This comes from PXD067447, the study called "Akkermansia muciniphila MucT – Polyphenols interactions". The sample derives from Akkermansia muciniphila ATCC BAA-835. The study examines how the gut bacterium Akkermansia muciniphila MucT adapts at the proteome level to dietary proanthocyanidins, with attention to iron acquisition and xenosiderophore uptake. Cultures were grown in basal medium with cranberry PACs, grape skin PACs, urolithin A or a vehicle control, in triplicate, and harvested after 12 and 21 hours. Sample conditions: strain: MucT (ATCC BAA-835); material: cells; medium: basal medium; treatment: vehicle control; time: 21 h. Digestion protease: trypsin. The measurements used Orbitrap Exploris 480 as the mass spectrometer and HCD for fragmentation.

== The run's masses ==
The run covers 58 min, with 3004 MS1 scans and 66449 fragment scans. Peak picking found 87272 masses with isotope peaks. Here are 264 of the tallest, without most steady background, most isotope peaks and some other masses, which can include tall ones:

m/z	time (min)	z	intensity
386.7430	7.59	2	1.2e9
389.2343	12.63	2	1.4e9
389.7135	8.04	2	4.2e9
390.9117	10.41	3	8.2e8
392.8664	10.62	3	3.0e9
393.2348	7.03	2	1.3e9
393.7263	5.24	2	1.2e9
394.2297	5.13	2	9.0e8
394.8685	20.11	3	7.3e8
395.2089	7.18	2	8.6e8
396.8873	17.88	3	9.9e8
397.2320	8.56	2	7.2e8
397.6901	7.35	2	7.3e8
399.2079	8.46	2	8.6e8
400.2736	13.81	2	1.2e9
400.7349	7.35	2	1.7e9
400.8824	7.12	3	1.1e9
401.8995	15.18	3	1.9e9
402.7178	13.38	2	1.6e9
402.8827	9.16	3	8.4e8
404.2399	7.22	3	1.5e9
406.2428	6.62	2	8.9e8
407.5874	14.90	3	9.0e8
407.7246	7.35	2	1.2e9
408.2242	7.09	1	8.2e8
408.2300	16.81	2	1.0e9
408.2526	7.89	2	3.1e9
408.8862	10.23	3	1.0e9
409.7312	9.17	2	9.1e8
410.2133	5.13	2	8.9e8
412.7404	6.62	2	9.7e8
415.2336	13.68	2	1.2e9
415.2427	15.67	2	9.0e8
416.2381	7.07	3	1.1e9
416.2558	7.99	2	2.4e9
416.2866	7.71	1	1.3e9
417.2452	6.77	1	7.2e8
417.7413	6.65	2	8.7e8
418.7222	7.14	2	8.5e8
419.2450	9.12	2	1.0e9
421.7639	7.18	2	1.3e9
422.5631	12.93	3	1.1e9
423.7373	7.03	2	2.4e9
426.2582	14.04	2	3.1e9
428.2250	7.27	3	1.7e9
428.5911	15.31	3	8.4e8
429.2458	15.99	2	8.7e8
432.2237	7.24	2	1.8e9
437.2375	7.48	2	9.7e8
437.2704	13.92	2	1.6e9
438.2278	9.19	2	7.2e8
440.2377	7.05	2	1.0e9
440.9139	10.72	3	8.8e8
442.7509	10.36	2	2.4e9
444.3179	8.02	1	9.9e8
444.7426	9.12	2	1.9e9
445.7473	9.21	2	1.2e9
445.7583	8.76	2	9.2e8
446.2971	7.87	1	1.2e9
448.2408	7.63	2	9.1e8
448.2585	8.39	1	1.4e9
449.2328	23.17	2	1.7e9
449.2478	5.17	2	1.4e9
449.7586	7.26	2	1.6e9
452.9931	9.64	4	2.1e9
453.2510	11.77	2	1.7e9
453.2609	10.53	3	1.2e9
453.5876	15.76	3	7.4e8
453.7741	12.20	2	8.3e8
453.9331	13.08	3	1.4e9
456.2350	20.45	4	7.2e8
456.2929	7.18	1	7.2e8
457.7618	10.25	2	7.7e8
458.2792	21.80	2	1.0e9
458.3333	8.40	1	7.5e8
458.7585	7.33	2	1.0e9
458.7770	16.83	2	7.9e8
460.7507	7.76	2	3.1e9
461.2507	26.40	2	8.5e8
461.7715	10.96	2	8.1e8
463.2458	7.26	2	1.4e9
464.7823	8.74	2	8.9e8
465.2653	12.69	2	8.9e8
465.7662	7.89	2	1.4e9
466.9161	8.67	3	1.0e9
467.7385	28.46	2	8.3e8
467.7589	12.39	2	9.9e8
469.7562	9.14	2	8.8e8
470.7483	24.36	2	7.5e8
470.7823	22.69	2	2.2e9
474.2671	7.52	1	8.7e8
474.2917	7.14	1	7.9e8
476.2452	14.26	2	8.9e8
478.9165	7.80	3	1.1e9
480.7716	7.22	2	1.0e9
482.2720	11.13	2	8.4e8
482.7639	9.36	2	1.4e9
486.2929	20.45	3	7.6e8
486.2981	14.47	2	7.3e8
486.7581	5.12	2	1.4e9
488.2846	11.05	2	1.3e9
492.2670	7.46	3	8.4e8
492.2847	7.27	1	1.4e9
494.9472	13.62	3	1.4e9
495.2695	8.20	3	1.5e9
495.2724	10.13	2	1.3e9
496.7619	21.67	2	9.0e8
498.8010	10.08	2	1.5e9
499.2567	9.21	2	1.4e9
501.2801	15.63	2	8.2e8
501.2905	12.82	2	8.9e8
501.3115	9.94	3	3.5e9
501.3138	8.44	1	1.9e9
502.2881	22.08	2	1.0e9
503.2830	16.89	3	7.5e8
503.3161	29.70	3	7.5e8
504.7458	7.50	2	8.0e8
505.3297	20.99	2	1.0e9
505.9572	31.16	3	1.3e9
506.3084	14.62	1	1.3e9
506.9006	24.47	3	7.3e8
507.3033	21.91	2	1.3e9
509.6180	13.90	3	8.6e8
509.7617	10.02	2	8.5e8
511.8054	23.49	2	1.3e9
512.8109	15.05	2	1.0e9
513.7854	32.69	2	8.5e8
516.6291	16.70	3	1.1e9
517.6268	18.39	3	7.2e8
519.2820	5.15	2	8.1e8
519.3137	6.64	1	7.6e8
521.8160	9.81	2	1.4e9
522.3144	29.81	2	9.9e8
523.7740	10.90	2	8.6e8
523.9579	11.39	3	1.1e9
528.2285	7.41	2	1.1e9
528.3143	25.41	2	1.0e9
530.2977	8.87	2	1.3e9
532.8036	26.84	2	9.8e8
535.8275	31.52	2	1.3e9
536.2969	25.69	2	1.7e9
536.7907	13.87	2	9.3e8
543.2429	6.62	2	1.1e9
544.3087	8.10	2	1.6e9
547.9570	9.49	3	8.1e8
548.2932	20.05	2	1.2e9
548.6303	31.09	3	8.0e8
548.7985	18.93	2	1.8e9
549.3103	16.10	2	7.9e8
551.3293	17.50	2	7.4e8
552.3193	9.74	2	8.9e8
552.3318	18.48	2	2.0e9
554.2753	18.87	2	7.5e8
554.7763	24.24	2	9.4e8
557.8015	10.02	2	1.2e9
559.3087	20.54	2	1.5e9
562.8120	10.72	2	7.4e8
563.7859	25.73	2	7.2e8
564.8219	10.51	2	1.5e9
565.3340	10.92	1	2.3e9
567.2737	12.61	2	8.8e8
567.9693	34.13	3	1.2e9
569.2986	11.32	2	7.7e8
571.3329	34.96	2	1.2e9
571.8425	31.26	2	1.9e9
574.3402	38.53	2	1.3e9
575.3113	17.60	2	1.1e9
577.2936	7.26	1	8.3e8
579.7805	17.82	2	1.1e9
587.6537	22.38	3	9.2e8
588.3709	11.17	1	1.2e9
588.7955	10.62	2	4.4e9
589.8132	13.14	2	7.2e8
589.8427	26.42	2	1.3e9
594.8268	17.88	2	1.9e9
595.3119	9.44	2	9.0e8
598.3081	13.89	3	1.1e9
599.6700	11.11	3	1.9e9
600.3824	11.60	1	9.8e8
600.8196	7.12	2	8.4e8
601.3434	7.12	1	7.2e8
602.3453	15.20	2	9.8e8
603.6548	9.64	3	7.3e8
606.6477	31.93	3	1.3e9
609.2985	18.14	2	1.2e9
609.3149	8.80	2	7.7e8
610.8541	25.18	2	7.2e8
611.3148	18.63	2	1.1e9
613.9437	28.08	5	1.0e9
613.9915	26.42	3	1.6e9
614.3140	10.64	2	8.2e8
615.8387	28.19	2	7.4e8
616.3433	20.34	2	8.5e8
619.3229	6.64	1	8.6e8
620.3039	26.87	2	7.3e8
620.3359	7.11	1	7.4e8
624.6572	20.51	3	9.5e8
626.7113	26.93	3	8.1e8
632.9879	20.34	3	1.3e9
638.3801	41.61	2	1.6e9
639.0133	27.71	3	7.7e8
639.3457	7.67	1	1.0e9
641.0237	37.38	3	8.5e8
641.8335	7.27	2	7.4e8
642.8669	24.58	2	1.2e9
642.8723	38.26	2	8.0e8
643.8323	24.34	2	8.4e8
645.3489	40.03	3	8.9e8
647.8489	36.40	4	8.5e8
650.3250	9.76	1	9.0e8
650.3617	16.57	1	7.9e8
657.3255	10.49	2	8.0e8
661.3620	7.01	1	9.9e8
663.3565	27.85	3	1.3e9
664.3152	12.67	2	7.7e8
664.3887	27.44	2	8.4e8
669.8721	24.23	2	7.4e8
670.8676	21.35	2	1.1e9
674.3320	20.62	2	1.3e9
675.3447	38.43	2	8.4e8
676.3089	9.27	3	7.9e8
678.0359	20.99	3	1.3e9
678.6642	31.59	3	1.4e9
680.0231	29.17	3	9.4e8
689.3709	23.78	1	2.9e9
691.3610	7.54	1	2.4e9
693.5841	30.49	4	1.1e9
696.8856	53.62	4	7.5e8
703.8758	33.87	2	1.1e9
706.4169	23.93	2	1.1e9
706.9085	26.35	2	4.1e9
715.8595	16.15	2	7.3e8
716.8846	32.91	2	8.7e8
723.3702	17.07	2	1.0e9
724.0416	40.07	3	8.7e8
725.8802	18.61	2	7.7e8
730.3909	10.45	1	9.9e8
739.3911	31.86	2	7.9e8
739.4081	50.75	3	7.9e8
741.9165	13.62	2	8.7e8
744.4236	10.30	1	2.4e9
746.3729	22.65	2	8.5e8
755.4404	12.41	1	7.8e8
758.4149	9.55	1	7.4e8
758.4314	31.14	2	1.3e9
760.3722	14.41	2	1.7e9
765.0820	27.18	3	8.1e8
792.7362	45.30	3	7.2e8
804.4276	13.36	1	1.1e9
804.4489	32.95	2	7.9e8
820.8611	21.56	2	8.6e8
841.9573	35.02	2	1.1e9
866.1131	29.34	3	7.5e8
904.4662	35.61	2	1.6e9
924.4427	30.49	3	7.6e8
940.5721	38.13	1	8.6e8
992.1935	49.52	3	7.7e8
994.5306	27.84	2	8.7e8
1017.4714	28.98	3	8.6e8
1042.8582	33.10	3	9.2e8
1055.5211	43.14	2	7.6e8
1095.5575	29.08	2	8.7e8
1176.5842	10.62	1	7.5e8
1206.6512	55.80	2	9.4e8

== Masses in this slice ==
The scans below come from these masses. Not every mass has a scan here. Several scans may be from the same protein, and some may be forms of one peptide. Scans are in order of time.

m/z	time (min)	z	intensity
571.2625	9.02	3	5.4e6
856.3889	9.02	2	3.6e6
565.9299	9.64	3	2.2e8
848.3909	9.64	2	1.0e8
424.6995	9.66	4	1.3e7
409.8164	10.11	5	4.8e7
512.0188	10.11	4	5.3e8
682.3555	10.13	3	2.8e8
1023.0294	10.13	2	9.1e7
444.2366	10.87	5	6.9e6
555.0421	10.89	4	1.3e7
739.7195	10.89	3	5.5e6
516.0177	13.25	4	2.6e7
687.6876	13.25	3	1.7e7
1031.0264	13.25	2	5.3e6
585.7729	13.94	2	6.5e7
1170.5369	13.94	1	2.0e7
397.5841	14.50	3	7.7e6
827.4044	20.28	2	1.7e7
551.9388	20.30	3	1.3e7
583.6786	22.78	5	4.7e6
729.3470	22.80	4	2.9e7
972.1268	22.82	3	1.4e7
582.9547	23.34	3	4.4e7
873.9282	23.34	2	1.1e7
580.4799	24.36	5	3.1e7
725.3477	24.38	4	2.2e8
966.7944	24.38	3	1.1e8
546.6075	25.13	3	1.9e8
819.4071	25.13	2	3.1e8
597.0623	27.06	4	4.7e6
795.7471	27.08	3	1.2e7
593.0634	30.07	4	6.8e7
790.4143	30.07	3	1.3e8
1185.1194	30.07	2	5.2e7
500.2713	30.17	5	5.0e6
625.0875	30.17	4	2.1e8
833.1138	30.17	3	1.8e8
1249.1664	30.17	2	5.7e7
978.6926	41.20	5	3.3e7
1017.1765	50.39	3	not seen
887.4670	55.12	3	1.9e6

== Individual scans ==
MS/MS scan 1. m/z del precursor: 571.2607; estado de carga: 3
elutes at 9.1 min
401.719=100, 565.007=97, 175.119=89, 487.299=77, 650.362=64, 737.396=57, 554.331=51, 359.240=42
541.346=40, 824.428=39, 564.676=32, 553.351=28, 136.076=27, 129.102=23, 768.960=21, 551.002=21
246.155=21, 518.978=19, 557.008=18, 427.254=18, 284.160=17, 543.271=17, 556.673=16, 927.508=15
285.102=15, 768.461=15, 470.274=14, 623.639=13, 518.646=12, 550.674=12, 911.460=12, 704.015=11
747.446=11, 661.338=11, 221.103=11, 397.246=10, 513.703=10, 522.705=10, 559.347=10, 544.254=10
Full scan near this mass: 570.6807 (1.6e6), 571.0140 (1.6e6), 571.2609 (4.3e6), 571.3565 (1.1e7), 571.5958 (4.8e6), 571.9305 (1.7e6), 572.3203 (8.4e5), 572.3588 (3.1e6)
Matches:
* M[+15.9949]HEKDSGSSSYQIAR	almost certain
Annotation: 175.119 y1, 246.155 y2, 359.240 y3, 487.299 y4, 650.362 y5, 737.396 y6, 824.428 y7, 911.460 y8, 285.102 b2, 470.274 y4-17, 221.103 b2-64, 522.705 b10-18^2+, 136.076 imm(Y)

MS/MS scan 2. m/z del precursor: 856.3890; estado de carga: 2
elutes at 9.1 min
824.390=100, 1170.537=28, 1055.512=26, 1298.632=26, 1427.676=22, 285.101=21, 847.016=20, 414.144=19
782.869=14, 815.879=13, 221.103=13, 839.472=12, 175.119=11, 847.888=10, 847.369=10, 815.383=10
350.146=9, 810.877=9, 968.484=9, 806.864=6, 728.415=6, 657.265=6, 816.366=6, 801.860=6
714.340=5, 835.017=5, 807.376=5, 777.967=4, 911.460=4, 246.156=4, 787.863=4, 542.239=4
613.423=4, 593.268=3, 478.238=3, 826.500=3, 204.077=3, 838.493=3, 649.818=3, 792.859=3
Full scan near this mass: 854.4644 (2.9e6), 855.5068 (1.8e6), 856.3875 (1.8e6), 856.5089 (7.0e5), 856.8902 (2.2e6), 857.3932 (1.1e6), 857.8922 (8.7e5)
The same neutral mass as scan 1, at another charge and at about the same time. Shared peaks include that scan's b2, y1, y2 and y8.
Matches:
* M[+15.9949]HEKDSGSSSYQIAR	almost certain
Annotation: 175.119 y1, 246.156 y2, 911.460 y8, 968.484 y9, 1055.512 y10, 1170.537 y11, 1298.632 y12, 649.818 y12^2+, 1427.676 y13, 714.340 y13^2+, 782.869 y14^2+, 285.101 b2, 414.144 b3, 542.239 b4, 657.265 b5, 221.103 b2-64, 350.146 b3-64, 478.238 b4-64, 593.268 b5-64, 824.390 precursor-64^2+

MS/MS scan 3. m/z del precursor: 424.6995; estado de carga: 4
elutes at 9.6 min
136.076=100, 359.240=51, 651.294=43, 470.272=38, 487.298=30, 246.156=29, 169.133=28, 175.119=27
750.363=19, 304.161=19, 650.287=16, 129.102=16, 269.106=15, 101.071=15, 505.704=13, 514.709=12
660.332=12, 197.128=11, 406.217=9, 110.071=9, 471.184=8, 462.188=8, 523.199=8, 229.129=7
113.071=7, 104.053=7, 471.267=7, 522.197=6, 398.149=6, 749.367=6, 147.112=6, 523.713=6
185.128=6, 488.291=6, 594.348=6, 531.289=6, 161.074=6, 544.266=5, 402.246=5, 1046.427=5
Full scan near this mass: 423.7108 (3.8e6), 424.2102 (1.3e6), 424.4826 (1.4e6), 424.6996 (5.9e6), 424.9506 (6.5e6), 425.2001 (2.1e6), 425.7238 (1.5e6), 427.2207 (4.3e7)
Relative to scan 1, this peptide measures about 15.99 Da lighter. Shared peaks include scan 1's y1, y2, y3 and y4. Moved by the same mass: scan 1's b2 to 269.106.
Matches:
* MHEKDSGSSSYQIAR	almost certain
Annotation: 175.119 y1, 246.156 y2, 359.240 y3, 487.298 y4, 269.106 b2, 398.149 b3, 1046.427 b10, 523.713 b10^2+, 229.129 y2-17, 470.272 y4-17, 514.709 b10-18^2+, 185.128 IA internal, 101.071 imm(Q), 104.053 imm(M), 110.071 imm(H), 136.076 imm(Y)

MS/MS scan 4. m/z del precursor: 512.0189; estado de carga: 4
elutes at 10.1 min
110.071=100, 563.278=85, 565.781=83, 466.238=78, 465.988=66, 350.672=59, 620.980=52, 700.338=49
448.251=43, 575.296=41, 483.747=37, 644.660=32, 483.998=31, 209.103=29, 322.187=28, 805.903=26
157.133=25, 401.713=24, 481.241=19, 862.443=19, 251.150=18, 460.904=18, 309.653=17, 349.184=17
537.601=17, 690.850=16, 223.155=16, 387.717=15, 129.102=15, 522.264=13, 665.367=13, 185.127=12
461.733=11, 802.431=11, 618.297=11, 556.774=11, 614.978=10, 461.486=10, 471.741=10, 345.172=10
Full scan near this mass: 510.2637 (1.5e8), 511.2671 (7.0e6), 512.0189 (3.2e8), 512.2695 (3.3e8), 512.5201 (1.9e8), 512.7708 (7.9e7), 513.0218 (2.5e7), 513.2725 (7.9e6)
Matches:
* IAHLTEHLSTNKHDVSSR	almost certain
Annotation: 349.184 y3, 448.251 y4, 563.278 y5, 700.338 y6, 350.672 y6^2+, 471.741 y8^2+, 522.264 y9^2+, 565.781 y10^2+, 690.850 y12^2+, 460.904 y12^3+, 805.903 y14^2+, 537.601 y14^3+, 862.443 y15^2+, 575.296 y15^3+, 620.980 y16^3+, 465.988 y16^4+, 644.660 y17^3+, 483.747 y17^4+, 185.127 b2, 322.187 b3, 665.367 b6, 401.713 b7^2+, 556.774 y10-18^2+, 157.133 a2, 209.103 AH internal, 223.155 HL-28 internal, 251.150 HL internal, 481.241 HLTE internal, 110.071 imm(H), 466.238 y16^4+ 13C, 483.998 y17^4+ 13C

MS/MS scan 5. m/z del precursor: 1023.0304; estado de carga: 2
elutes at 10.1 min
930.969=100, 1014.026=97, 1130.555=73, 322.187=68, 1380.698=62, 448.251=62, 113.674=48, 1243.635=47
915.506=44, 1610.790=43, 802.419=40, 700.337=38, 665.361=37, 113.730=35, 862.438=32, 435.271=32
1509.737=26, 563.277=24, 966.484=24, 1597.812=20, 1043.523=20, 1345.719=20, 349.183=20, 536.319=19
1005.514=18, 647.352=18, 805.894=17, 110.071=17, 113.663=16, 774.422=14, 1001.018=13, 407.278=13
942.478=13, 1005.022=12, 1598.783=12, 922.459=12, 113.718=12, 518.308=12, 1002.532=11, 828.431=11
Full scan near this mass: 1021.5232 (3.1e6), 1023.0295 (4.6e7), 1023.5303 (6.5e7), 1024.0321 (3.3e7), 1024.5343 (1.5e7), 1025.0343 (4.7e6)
Same neutral mass as scan 4, at another charge and at about the same time. Recurring here: scan 4's b3, b6, y3, y4, y5, y6, y14^2+ and y15^2+.
Matches:
* IAHLTEHLSTNKHDVSSR	almost certain
Annotation: 349.183 y3, 448.251 y4, 563.277 y5, 700.337 y6, 828.431 y7, 942.478 y8, 1043.523 y9, 1130.555 y10, 1243.635 y11, 1380.698 y12, 1509.737 y13, 1610.790 y14, 805.894 y14^2+, 862.438 y15^2+, 930.969 y16^2+, 966.484 y17^2+, 322.187 b3, 435.271 b4, 536.319 b5, 665.361 b6, 802.419 b7, 915.506 b8, 1002.532 b9, 1345.719 b12, 1597.812 b14, 922.459 y16-17^2+, 518.308 b5-18, 647.352 b6-18, 407.278 a4, 774.422 a7, 1014.026 precursor-18^2+, 110.071 imm(H)

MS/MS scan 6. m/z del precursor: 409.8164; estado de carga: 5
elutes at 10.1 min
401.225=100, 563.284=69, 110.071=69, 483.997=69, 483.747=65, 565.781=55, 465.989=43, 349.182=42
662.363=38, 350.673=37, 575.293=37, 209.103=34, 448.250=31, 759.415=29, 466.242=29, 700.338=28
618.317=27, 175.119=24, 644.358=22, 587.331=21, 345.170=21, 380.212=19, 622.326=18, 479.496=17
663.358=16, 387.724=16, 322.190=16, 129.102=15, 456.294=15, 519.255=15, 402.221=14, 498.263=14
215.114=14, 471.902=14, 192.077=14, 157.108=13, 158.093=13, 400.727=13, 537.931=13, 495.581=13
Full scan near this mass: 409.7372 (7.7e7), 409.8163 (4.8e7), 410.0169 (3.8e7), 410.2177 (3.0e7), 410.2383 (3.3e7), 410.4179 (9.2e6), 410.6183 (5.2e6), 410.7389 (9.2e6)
The same neutral mass as scan 5, in a different charge state and at about the same time. Recurring here: that scan's b3, y3, y4, y5 and y6.
Matches:
* IAHLTEHLSTNKHDVSSR	highly likely
Annotation: 175.119 y1, 349.182 y3, 448.250 y4, 563.284 y5, 700.338 y6, 350.673 y6^2+, 565.781 y10^2+, 622.326 y11^2+, 575.293 y15^3+, 322.190 b3, 157.108 y1-18, 158.093 y1-17, 110.071 imm(H)
Likely interfering peptide: RVTVMGR (2+, m/z 409.74): 456.294 b4, 587.331 b5, 644.358 b6, 662.363 y6

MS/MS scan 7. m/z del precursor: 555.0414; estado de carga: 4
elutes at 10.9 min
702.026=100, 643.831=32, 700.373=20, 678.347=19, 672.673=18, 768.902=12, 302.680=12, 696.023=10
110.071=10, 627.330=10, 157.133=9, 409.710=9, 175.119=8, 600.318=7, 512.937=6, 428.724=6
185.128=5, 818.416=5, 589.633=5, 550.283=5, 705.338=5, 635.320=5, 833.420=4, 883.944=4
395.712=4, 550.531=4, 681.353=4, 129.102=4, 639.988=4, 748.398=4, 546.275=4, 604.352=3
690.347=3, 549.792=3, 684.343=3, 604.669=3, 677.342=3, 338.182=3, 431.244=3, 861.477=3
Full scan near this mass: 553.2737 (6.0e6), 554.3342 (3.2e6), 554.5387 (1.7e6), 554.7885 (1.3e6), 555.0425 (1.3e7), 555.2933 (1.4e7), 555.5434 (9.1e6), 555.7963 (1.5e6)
Relative to scan 4, the neutral mass is about 172.09 Da heavier. Recurring here: that scan's b2. Moved by the same mass, divided by the ion's charge: that scan's y16^3+ to 678.347 (y17^3+ here), y17^3+ to 702.026 (y18^3+ here).
Matches:
* IAH[+15.9949]LTEHLSTNKHDVSSRR	highly likely
Annotation: 175.119 y1, 604.352 y5, 302.680 y5^2+, 428.724 y7^2+, 549.792 y9^2+, 600.318 y10^2+, 643.831 y11^2+, 700.373 y12^2+, 768.902 y13^2+, 512.937 y13^3+, 833.420 y14^2+, 883.944 y15^2+, 589.633 y15^3+, 627.330 y16^3+, 678.347 y17^3+, 702.026 y18^3+, 185.128 b2, 338.182 b3, 681.353 b6, 818.416 b7, 409.710 b7^2+, 635.320 y11-17^2+, 157.133 a2, 110.071 imm(H)

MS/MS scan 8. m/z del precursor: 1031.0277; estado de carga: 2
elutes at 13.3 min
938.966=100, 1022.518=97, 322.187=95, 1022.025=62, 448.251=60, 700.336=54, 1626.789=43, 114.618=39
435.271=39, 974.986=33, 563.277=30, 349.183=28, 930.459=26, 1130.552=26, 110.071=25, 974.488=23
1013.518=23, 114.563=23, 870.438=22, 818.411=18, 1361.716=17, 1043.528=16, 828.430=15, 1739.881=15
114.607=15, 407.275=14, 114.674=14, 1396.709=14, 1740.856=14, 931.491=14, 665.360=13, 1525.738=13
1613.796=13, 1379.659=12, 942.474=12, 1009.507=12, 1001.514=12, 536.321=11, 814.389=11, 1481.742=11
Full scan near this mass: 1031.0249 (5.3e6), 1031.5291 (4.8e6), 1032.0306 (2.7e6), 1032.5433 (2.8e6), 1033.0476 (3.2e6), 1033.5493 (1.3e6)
Relative to scan 4, this peptide measures about 15.99 Da heavier. Recurring here: that scan's b3, b6, y3, y4, y5 and y6. Moved by the same mass, divided by the ion's charge: scan 4's y15^2+ to 870.438.
Matches:
* IAHLTEH[+15.9949]LSTNKHDVSSR	highly likely
Annotation: 349.183 y3, 448.251 y4, 563.277 y5, 700.336 y6, 828.430 y7, 942.474 y8, 1043.528 y9, 1130.552 y10, 1525.738 y13, 1626.789 y14, 1739.881 y15, 870.438 y15^2+, 938.966 y16^2+, 974.488 y17^2+, 322.187 b3, 435.271 b4, 536.321 b5, 665.360 b6, 818.411 b7, 931.491 b8, 1361.716 b12, 1613.796 b14, 1379.659 y12-17, 930.459 y16-17^2+, 1481.742 b13-17, 407.275 a4, 1022.025 precursor-18^2+, 1022.518 precursor-17^2+, 110.071 imm(H), 974.986 y17^2+ 13C

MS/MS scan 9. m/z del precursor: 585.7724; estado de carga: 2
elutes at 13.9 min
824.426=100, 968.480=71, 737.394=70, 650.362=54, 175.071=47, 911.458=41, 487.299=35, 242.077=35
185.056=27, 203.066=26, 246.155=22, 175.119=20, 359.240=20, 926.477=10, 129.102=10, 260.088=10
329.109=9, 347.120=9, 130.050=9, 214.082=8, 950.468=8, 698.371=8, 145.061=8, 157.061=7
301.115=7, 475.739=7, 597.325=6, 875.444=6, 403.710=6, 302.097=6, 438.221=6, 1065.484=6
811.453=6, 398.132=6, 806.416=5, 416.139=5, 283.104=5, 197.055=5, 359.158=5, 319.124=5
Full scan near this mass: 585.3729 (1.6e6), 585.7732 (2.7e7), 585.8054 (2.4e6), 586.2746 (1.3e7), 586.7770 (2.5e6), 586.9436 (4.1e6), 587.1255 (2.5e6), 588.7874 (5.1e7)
Against scan 3, this peptide measures about 525.24 Da lighter. The peaks in common include that scan's y1, y2, y3 and y4.
Matches:
* DSGSSSYQIAR	almost certain
Annotation: 175.119 y1, 246.155 y2, 359.240 y3, 487.299 y4, 650.362 y5, 737.394 y6, 824.426 y7, 911.458 y8, 968.480 y9, 203.066 b2, 260.088 b3, 347.120 b4, 806.416 y7-18, 403.710 y7-18^2+, 950.468 y9-18, 475.739 y9-18^2+, 185.056 b2-18, 242.077 b3-18, 329.109 b4-18, 416.139 b5-18, 175.071 a2, 319.124 a4, 145.061 SG internal

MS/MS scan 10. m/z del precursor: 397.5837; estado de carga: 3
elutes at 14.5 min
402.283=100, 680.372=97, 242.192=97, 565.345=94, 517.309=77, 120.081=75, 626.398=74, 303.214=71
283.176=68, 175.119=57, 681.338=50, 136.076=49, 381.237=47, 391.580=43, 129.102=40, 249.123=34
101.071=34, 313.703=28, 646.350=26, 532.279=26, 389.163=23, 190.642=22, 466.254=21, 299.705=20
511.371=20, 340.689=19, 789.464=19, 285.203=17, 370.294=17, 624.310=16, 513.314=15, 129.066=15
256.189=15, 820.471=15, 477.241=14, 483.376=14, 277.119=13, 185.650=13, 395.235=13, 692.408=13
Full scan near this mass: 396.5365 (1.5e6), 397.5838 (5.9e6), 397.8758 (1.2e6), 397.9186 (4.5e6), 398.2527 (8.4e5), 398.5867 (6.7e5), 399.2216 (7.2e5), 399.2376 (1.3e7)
Matches:
* RKLLDYVKR	almost certain
Annotation: 175.119 y1, 303.214 y2, 402.283 y3, 565.345 y4, 283.176 y4^2+, 680.372 y5, 340.689 y5^2+, 285.203 b2, 511.371 b4, 256.189 b4^2+, 626.398 b5, 313.703 b5^2+, 789.464 b6, 395.235 b6^2+, 190.642 b3-18^2+, 370.294 a3, 483.376 a4, 391.580 precursor-18^3+, 136.076 imm(Y)

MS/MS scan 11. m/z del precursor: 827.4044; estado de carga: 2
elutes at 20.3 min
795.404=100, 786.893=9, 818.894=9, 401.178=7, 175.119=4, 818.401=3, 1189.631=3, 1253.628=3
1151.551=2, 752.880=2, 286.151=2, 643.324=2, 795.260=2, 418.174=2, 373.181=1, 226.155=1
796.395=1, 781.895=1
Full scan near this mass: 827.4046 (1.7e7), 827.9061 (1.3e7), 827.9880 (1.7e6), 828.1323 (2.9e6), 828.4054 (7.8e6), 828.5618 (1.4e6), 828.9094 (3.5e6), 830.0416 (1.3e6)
Matches:
* REDM[+15.9949]AQYQSLIQR	highly likely
Annotation: 175.119 y1, 1253.628 y10, 286.151 b2, 401.178 b3, 1189.631 y10-64, 373.181 a3, 795.404 precursor-64^2+, 818.401 precursor-18^2+, 818.894 precursor-17^2+

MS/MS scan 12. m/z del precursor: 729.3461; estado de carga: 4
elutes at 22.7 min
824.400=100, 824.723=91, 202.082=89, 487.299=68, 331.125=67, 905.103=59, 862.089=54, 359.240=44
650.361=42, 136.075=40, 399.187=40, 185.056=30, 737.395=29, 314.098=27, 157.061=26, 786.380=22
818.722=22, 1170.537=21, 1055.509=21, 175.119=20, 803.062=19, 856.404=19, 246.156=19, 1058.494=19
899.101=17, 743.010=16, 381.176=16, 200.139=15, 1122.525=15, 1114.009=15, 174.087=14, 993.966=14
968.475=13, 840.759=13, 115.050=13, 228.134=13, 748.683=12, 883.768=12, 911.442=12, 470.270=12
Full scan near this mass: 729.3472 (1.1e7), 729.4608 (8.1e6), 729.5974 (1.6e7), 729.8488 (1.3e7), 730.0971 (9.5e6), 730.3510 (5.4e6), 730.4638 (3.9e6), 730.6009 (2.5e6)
Relative to scan 2, the neutral mass is about 1202.59 Da heavier. Shared peaks include scan 2's y1, y2, y9, y10 and y11.
Matches:
* SNEINLQEFKM[+15.9949]HEKDSGSSSYQIAR	almost certain
Annotation: 175.119 y1, 246.156 y2, 359.240 y3, 487.299 y4, 650.361 y5, 737.395 y6, 968.475 y9, 1055.509 y10, 1170.537 y11, 993.966 y17^2+, 1058.494 y18^2+, 1122.525 y19^2+, 748.683 y19^3+, 786.380 y20^3+, 824.400 y21^3+, 862.089 y22^3+, 905.103 y23^3+, 202.082 b2, 331.125 b3, 470.270 y4-17, 1114.009 y19-17^2+, 185.056 b2-17, 314.098 b3-17, 174.087 a2, 200.139 IN-28 internal, 228.134 IN internal, 136.075 imm(Y)

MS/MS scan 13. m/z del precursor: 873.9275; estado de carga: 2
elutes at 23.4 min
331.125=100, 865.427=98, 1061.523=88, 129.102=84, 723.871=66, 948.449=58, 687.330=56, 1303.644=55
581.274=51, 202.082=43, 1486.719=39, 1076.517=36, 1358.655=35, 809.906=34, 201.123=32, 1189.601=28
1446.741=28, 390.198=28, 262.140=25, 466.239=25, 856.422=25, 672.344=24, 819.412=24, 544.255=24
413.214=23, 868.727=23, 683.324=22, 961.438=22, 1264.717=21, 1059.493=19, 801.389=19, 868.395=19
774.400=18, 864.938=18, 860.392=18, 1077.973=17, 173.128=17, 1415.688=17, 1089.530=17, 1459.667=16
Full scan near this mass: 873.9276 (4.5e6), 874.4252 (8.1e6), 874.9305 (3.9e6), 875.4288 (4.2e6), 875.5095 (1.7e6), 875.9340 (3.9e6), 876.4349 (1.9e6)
Matches:
* SNEINLQEFKMHEK	almost certain
Annotation: 413.214 y3, 544.255 y4, 672.344 y5, 819.412 y6, 1076.517 y8, 1189.601 y9, 1303.644 y10, 202.082 b2, 331.125 b3, 129.102 y1-18, 1059.493 y8-17

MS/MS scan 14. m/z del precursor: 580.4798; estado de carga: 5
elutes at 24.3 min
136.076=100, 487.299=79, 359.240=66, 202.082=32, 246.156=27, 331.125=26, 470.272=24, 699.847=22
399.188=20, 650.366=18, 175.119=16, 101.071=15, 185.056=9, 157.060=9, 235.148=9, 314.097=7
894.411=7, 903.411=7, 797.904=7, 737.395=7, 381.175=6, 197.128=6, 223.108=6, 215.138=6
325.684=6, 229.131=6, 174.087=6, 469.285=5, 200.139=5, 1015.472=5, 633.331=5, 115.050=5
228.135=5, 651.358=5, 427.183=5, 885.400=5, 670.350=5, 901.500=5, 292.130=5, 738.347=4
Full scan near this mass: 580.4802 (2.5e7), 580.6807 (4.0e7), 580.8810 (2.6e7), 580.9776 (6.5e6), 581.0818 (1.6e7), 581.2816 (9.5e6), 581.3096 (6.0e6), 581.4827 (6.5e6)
Against scan 12, this peptide measures about 15.99 Da lighter. Shared peaks include scan 12's b2, b3, y1, y2, y3, y4, y5 and y6.
Matches:
* SNEINLQEFKMHEKDSGSSSYQIAR	highly likely
Annotation: 175.119 y1, 246.156 y2, 359.240 y3, 487.299 y4, 650.366 y5, 325.684 y5^2+, 737.395 y6, 202.082 b2, 331.125 b3, 229.131 y2-17, 469.285 y4-18, 470.272 y4-17, 633.331 y5-17, 185.056 b2-17, 314.097 b3-17, 427.183 b4-17, 174.087 a2, 200.139 IN-28 internal, 228.135 IN internal, 292.130 YQ internal, 101.071 imm(Q), 136.076 imm(Y)

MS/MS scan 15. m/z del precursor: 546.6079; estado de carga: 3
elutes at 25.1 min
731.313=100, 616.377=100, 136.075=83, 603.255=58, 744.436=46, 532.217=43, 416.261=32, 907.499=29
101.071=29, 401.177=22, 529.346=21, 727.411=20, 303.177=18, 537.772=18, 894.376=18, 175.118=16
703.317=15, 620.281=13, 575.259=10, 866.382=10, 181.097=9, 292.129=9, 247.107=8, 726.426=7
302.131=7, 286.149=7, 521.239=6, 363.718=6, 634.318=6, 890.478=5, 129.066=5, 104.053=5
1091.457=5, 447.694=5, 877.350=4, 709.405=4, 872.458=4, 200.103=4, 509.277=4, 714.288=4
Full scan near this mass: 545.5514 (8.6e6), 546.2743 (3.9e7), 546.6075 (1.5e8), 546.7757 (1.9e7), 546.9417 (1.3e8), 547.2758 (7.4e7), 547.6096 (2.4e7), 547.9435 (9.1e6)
Against scan 11, this peptide measures about 15.99 Da lighter. The peaks in common include scan 11's b2, b3 and y1.
Matches:
* REDMAQYQSLIQR	almost certain
Annotation: 175.118 y1, 303.177 y2, 416.261 y3, 529.346 y4, 616.377 y5, 744.436 y6, 907.499 y7, 286.149 b2, 401.177 b3, 532.217 b4, 603.255 b5, 302.131 b5^2+, 731.313 b6, 894.376 b7, 447.694 b7^2+, 726.426 y6-18, 727.411 y6-17, 363.718 y6-18^2+, 890.478 y7-17, 509.277 y8-18^2+, 714.288 b6-17, 877.350 b7-17, 1091.457 b9-18, 575.259 a5, 703.317 a6, 866.382 a7, 200.103 AQ internal, 292.129 QY internal, 101.071 imm(Q), 104.053 imm(M), 136.075 imm(Y)

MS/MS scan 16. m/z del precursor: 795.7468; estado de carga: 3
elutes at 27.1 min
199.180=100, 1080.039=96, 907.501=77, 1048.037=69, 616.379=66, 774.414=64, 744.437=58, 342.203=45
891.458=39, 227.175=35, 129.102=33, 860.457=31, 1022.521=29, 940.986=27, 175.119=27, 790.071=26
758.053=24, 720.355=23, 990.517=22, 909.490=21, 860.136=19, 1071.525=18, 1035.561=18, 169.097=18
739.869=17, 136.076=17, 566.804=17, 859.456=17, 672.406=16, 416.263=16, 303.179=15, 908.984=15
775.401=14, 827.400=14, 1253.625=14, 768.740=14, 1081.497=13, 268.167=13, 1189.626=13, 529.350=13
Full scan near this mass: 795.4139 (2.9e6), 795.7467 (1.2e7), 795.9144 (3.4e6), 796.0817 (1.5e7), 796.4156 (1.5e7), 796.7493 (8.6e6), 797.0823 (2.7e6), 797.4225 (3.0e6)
Compared with scan 15, this peptide measures about 747.42 Da heavier. Shared peaks include that scan's y1, y2, y3, y4, y5, y6 and y7.
Matches:
* LLDYVKREDM[+15.9949]AQYQSLIQR	almost certain
Annotation: 175.119 y1, 303.179 y2, 416.263 y3, 529.350 y4, 616.379 y5, 744.437 y6, 907.501 y7, 1035.561 y8, 1253.625 y10, 827.400 y13^2+, 891.458 y14^2+, 940.986 y15^2+, 1022.521 y16^2+, 1080.039 y17^2+, 720.355 y17^3+, 758.053 y18^3+, 227.175 b2, 342.203 b3, 566.804 b9^2+, 739.869 b12^2+, 1189.626 y10-64, 859.456 y14-64^2+, 908.984 y15-64^2+, 990.517 y16-64^2+, 1048.037 y17-64^2+, 1071.525 y17-17^2+, 199.180 a2, 774.414 precursor-64^3+, 790.071 precursor-17^3+, 136.076 imm(Y), 909.490 y15-64^2+ 13C

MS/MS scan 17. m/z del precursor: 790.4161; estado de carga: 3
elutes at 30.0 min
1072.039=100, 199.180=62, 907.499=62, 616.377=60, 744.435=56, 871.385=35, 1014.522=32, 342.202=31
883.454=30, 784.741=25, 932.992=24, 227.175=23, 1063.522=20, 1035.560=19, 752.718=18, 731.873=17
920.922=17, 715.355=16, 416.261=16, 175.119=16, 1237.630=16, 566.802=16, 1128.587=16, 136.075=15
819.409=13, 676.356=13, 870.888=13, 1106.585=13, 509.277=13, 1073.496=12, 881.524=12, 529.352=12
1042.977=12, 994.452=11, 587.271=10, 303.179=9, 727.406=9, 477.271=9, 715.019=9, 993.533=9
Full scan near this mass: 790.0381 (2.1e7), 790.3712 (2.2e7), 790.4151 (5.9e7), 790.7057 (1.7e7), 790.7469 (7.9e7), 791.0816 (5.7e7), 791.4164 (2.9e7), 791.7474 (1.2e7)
Compared with scan 16, the neutral mass is about 15.99 Da lighter. Recurring here: scan 16's y1, y2, y3, y4, y5, y6, y7 and y8. Moved by the same mass, divided by the ion's charge: scan 16's b12^2+ to 731.873, y10 to 1237.630, y13^2+ to 819.409, y14^2+ to 883.454, y15^2+ to 932.992.
Matches:
* LLDYVKREDMAQYQSLIQR	almost certain
Annotation: 175.119 y1, 303.179 y2, 416.261 y3, 529.352 y4, 616.377 y5, 744.435 y6, 907.499 y7, 1035.560 y8, 1106.585 y9, 1237.630 y10, 819.409 y13^2+, 883.454 y14^2+, 932.992 y15^2+, 1014.522 y16^2+, 1072.039 y17^2+, 715.019 y17^3+, 1128.587 y18^2+, 752.718 y18^3+, 227.175 b2, 342.202 b3, 566.802 b9^2+, 731.873 b12^2+, 727.406 y6-17, 509.277 y8-18^2+, 1063.522 y17-17^2+, 199.180 a2, 784.741 precursor-17^3+, 136.075 imm(Y), 715.355 y17^3+ 13C

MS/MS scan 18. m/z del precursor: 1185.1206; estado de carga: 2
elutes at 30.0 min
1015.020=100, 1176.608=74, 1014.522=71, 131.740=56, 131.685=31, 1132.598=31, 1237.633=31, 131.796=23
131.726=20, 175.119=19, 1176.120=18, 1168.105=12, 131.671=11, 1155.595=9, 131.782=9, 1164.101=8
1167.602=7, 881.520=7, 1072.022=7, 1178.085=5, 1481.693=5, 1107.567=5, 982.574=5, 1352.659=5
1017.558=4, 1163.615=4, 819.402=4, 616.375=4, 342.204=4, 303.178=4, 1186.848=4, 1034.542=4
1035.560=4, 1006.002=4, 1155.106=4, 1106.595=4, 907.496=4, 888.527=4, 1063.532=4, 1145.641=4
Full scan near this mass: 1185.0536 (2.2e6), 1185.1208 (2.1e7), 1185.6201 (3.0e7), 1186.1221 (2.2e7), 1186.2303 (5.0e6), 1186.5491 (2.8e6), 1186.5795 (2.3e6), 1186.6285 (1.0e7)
Same neutral mass as scan 17, at another charge and at about the same time. The peaks in common include that scan's y5, y7, y8, y9, y10, y13^2+, y16^2+ and y17^2+.
Matches:
* LLDYVKREDMAQYQSLIQR	almost certain
Annotation: 175.119 y1, 303.178 y2, 616.375 y5, 907.496 y7, 1035.560 y8, 1106.595 y9, 1237.633 y10, 1352.659 y11, 1481.693 y12, 819.402 y13^2+, 1014.522 y16^2+, 1072.022 y17^2+, 342.204 b3, 888.527 b7, 1017.558 b8, 1132.598 b9, 1006.002 y16-17^2+, 1063.532 y17-17^2+, 1176.120 precursor-18^2+, 1176.608 precursor-17^2+, 1015.020 y16^2+ 13C

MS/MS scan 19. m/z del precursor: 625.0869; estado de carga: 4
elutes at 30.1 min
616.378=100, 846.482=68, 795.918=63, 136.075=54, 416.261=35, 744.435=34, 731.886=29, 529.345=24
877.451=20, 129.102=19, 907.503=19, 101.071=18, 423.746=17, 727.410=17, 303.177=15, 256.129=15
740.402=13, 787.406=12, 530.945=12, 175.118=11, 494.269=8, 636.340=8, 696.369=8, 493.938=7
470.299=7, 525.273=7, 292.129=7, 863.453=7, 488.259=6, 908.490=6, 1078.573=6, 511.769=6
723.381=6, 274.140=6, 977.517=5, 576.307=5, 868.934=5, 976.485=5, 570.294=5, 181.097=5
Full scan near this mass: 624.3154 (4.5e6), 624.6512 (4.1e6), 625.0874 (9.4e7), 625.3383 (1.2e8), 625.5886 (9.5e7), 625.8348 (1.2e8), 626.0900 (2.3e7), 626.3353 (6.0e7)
Relative to scan 18, this peptide measures about 128.09 Da heavier. Shared peaks include scan 18's y1, y2, y5 and y7. Moved by the same mass: that scan's b3 to 470.299 (b4 here).
Matches:
* KLLDYVKREDMAQYQSLIQR	almost certain
Annotation: 175.118 y1, 303.177 y2, 416.261 y3, 529.345 y4, 616.378 y5, 744.435 y6, 907.503 y7, 470.299 b4, 696.369 b11^2+, 731.886 b12^2+, 488.259 b12^3+, 795.918 b13^2+, 530.945 b13^3+, 877.451 b14^2+, 727.410 y6-17, 723.381 b12-17^2+, 787.406 b13-17^2+, 868.934 b14-17^2+, 976.485 b16-17^2+, 292.129 QY internal, 101.071 imm(Q), 136.075 imm(Y)
Likely interfering peptide: ATTMPLVFQSR (2+, m/z 625.83): 274.140 b3, 846.482 y7, 977.517 y8, 1078.573 y9

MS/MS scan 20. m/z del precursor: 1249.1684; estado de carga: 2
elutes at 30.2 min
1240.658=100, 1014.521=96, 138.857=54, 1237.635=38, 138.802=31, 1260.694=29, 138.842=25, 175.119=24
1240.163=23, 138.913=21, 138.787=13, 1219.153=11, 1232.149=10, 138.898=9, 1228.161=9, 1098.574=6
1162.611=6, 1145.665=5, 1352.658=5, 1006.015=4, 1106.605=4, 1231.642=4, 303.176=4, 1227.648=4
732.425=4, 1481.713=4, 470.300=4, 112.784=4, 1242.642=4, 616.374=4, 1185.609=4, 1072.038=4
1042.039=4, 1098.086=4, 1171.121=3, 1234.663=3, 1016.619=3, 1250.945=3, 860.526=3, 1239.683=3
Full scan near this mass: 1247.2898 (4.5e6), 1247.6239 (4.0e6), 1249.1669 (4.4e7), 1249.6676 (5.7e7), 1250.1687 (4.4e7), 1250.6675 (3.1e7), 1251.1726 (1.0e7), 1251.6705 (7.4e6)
Same neutral mass as scan 19, at another charge and at about the same time. The peaks in common include scan 19's b4, y1, y2 and y5.
Matches:
* KLLDYVKREDMAQYQSLIQR	almost certain
Annotation: 175.119 y1, 303.176 y2, 616.374 y5, 1106.605 y9, 1237.635 y10, 1352.658 y11, 1481.713 y12, 1014.521 y16^2+, 1072.038 y17^2+, 470.300 b4, 732.425 b6, 860.526 b7, 1016.619 b8, 1145.665 b9, 1260.694 b10, 1098.086 b18^2+, 1006.015 y16-17^2+, 1240.163 precursor-18^2+, 1240.658 precursor-17^2+

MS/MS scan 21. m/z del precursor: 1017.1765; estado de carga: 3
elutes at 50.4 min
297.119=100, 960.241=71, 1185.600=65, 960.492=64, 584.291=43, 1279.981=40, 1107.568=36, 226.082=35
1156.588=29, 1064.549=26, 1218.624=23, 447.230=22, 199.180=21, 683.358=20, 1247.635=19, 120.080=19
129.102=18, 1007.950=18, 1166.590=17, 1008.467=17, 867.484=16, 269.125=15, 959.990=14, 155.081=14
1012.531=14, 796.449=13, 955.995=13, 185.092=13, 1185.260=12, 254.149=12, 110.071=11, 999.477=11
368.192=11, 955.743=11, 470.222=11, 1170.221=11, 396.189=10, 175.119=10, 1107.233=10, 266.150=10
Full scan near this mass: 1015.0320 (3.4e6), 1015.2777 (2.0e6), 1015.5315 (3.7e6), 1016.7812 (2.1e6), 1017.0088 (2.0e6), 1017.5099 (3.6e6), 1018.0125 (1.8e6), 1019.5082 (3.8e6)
Matches: unknown

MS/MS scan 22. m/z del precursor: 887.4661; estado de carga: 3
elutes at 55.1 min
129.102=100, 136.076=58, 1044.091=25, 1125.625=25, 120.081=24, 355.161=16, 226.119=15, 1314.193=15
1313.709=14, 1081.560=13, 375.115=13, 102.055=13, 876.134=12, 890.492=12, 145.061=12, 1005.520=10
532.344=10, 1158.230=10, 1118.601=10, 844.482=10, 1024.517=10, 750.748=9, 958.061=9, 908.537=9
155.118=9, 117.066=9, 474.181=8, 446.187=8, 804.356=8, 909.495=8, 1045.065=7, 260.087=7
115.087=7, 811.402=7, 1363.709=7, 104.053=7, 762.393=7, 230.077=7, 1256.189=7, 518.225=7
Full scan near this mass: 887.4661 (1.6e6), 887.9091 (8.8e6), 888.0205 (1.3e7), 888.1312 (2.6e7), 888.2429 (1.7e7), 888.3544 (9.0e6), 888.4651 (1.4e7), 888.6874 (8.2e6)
Matches: no confident match

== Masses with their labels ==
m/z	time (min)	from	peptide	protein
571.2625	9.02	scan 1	M[+15.9949]HEKDSGSSSYQIAR	rpsO
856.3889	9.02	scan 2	M[+15.9949]HEKDSGSSSYQIAR	rpsO
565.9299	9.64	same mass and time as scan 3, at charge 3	MHEKDSGSSSYQIAR	rpsO
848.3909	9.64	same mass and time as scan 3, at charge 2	MHEKDSGSSSYQIAR	rpsO
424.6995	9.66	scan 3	MHEKDSGSSSYQIAR	rpsO
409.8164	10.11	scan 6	IAHLTEHLSTNKHDVSSR	rpsO
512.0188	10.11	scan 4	IAHLTEHLSTNKHDVSSR	rpsO
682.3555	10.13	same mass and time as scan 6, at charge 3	IAHLTEHLSTNKHDVSSR	rpsO
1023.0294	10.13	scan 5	IAHLTEHLSTNKHDVSSR	rpsO
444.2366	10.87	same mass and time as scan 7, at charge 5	IAH[+15.9949]LTEHLSTNKHDVSSRR	rpsO
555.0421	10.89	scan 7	IAH[+15.9949]LTEHLSTNKHDVSSRR	rpsO
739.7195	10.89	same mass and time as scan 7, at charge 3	IAH[+15.9949]LTEHLSTNKHDVSSRR	rpsO
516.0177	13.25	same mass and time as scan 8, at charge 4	IAHLTEH[+15.9949]LSTNKHDVSSR	rpsO
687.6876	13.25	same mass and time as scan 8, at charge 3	IAHLTEH[+15.9949]LSTNKHDVSSR	rpsO
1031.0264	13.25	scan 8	IAHLTEH[+15.9949]LSTNKHDVSSR	rpsO
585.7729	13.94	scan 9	DSGSSSYQIAR	rpsO
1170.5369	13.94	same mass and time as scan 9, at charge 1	DSGSSSYQIAR	rpsO
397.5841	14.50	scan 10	RKLLDYVKR	rpsO
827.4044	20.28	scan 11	REDM[+15.9949]AQYQSLIQR	rpsO
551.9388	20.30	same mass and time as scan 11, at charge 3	REDM[+15.9949]AQYQSLIQR	rpsO
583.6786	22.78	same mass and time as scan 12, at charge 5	SNEINLQEFKM[+15.9949]HEKDSGSSSYQIAR	rpsO
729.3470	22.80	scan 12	SNEINLQEFKM[+15.9949]HEKDSGSSSYQIAR	rpsO
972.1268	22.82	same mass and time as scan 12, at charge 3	SNEINLQEFKM[+15.9949]HEKDSGSSSYQIAR	rpsO
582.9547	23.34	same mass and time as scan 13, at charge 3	SNEINLQEFKMHEK	rpsO
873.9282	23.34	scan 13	SNEINLQEFKMHEK	rpsO
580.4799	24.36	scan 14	SNEINLQEFKMHEKDSGSSSYQIAR	rpsO
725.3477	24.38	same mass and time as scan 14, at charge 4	SNEINLQEFKMHEKDSGSSSYQIAR	rpsO
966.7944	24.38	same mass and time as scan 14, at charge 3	SNEINLQEFKMHEKDSGSSSYQIAR	rpsO
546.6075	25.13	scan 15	REDMAQYQSLIQR	rpsO
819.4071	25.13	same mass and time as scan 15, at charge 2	REDMAQYQSLIQR	rpsO
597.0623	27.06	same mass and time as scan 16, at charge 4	LLDYVKREDM[+15.9949]AQYQSLIQR	rpsO
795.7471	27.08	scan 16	LLDYVKREDM[+15.9949]AQYQSLIQR	rpsO
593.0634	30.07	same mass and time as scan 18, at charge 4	LLDYVKREDMAQYQSLIQR	rpsO
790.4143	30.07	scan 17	LLDYVKREDMAQYQSLIQR	rpsO
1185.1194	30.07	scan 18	LLDYVKREDMAQYQSLIQR	rpsO
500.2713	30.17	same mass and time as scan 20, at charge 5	KLLDYVKREDMAQYQSLIQR	rpsO
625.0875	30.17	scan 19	KLLDYVKREDMAQYQSLIQR	rpsO
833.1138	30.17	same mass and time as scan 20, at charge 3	KLLDYVKREDMAQYQSLIQR	rpsO
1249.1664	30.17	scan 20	KLLDYVKREDMAQYQSLIQR	rpsO
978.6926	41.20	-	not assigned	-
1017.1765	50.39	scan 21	not assigned	-
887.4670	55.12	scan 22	not assigned	-

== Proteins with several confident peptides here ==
- Scans 1, 2, 3, 4, 5, 6, 7, 8, 9, 10, 11, 12, 13, 14, 15, 16, 17, 18, 19 and 20: 10 peptides of Small ribosomal subunit protein uS15 (rpsO, B2UNB0). These scans cover residues 2-26, 31-49 and 59-79 of its 84 residues.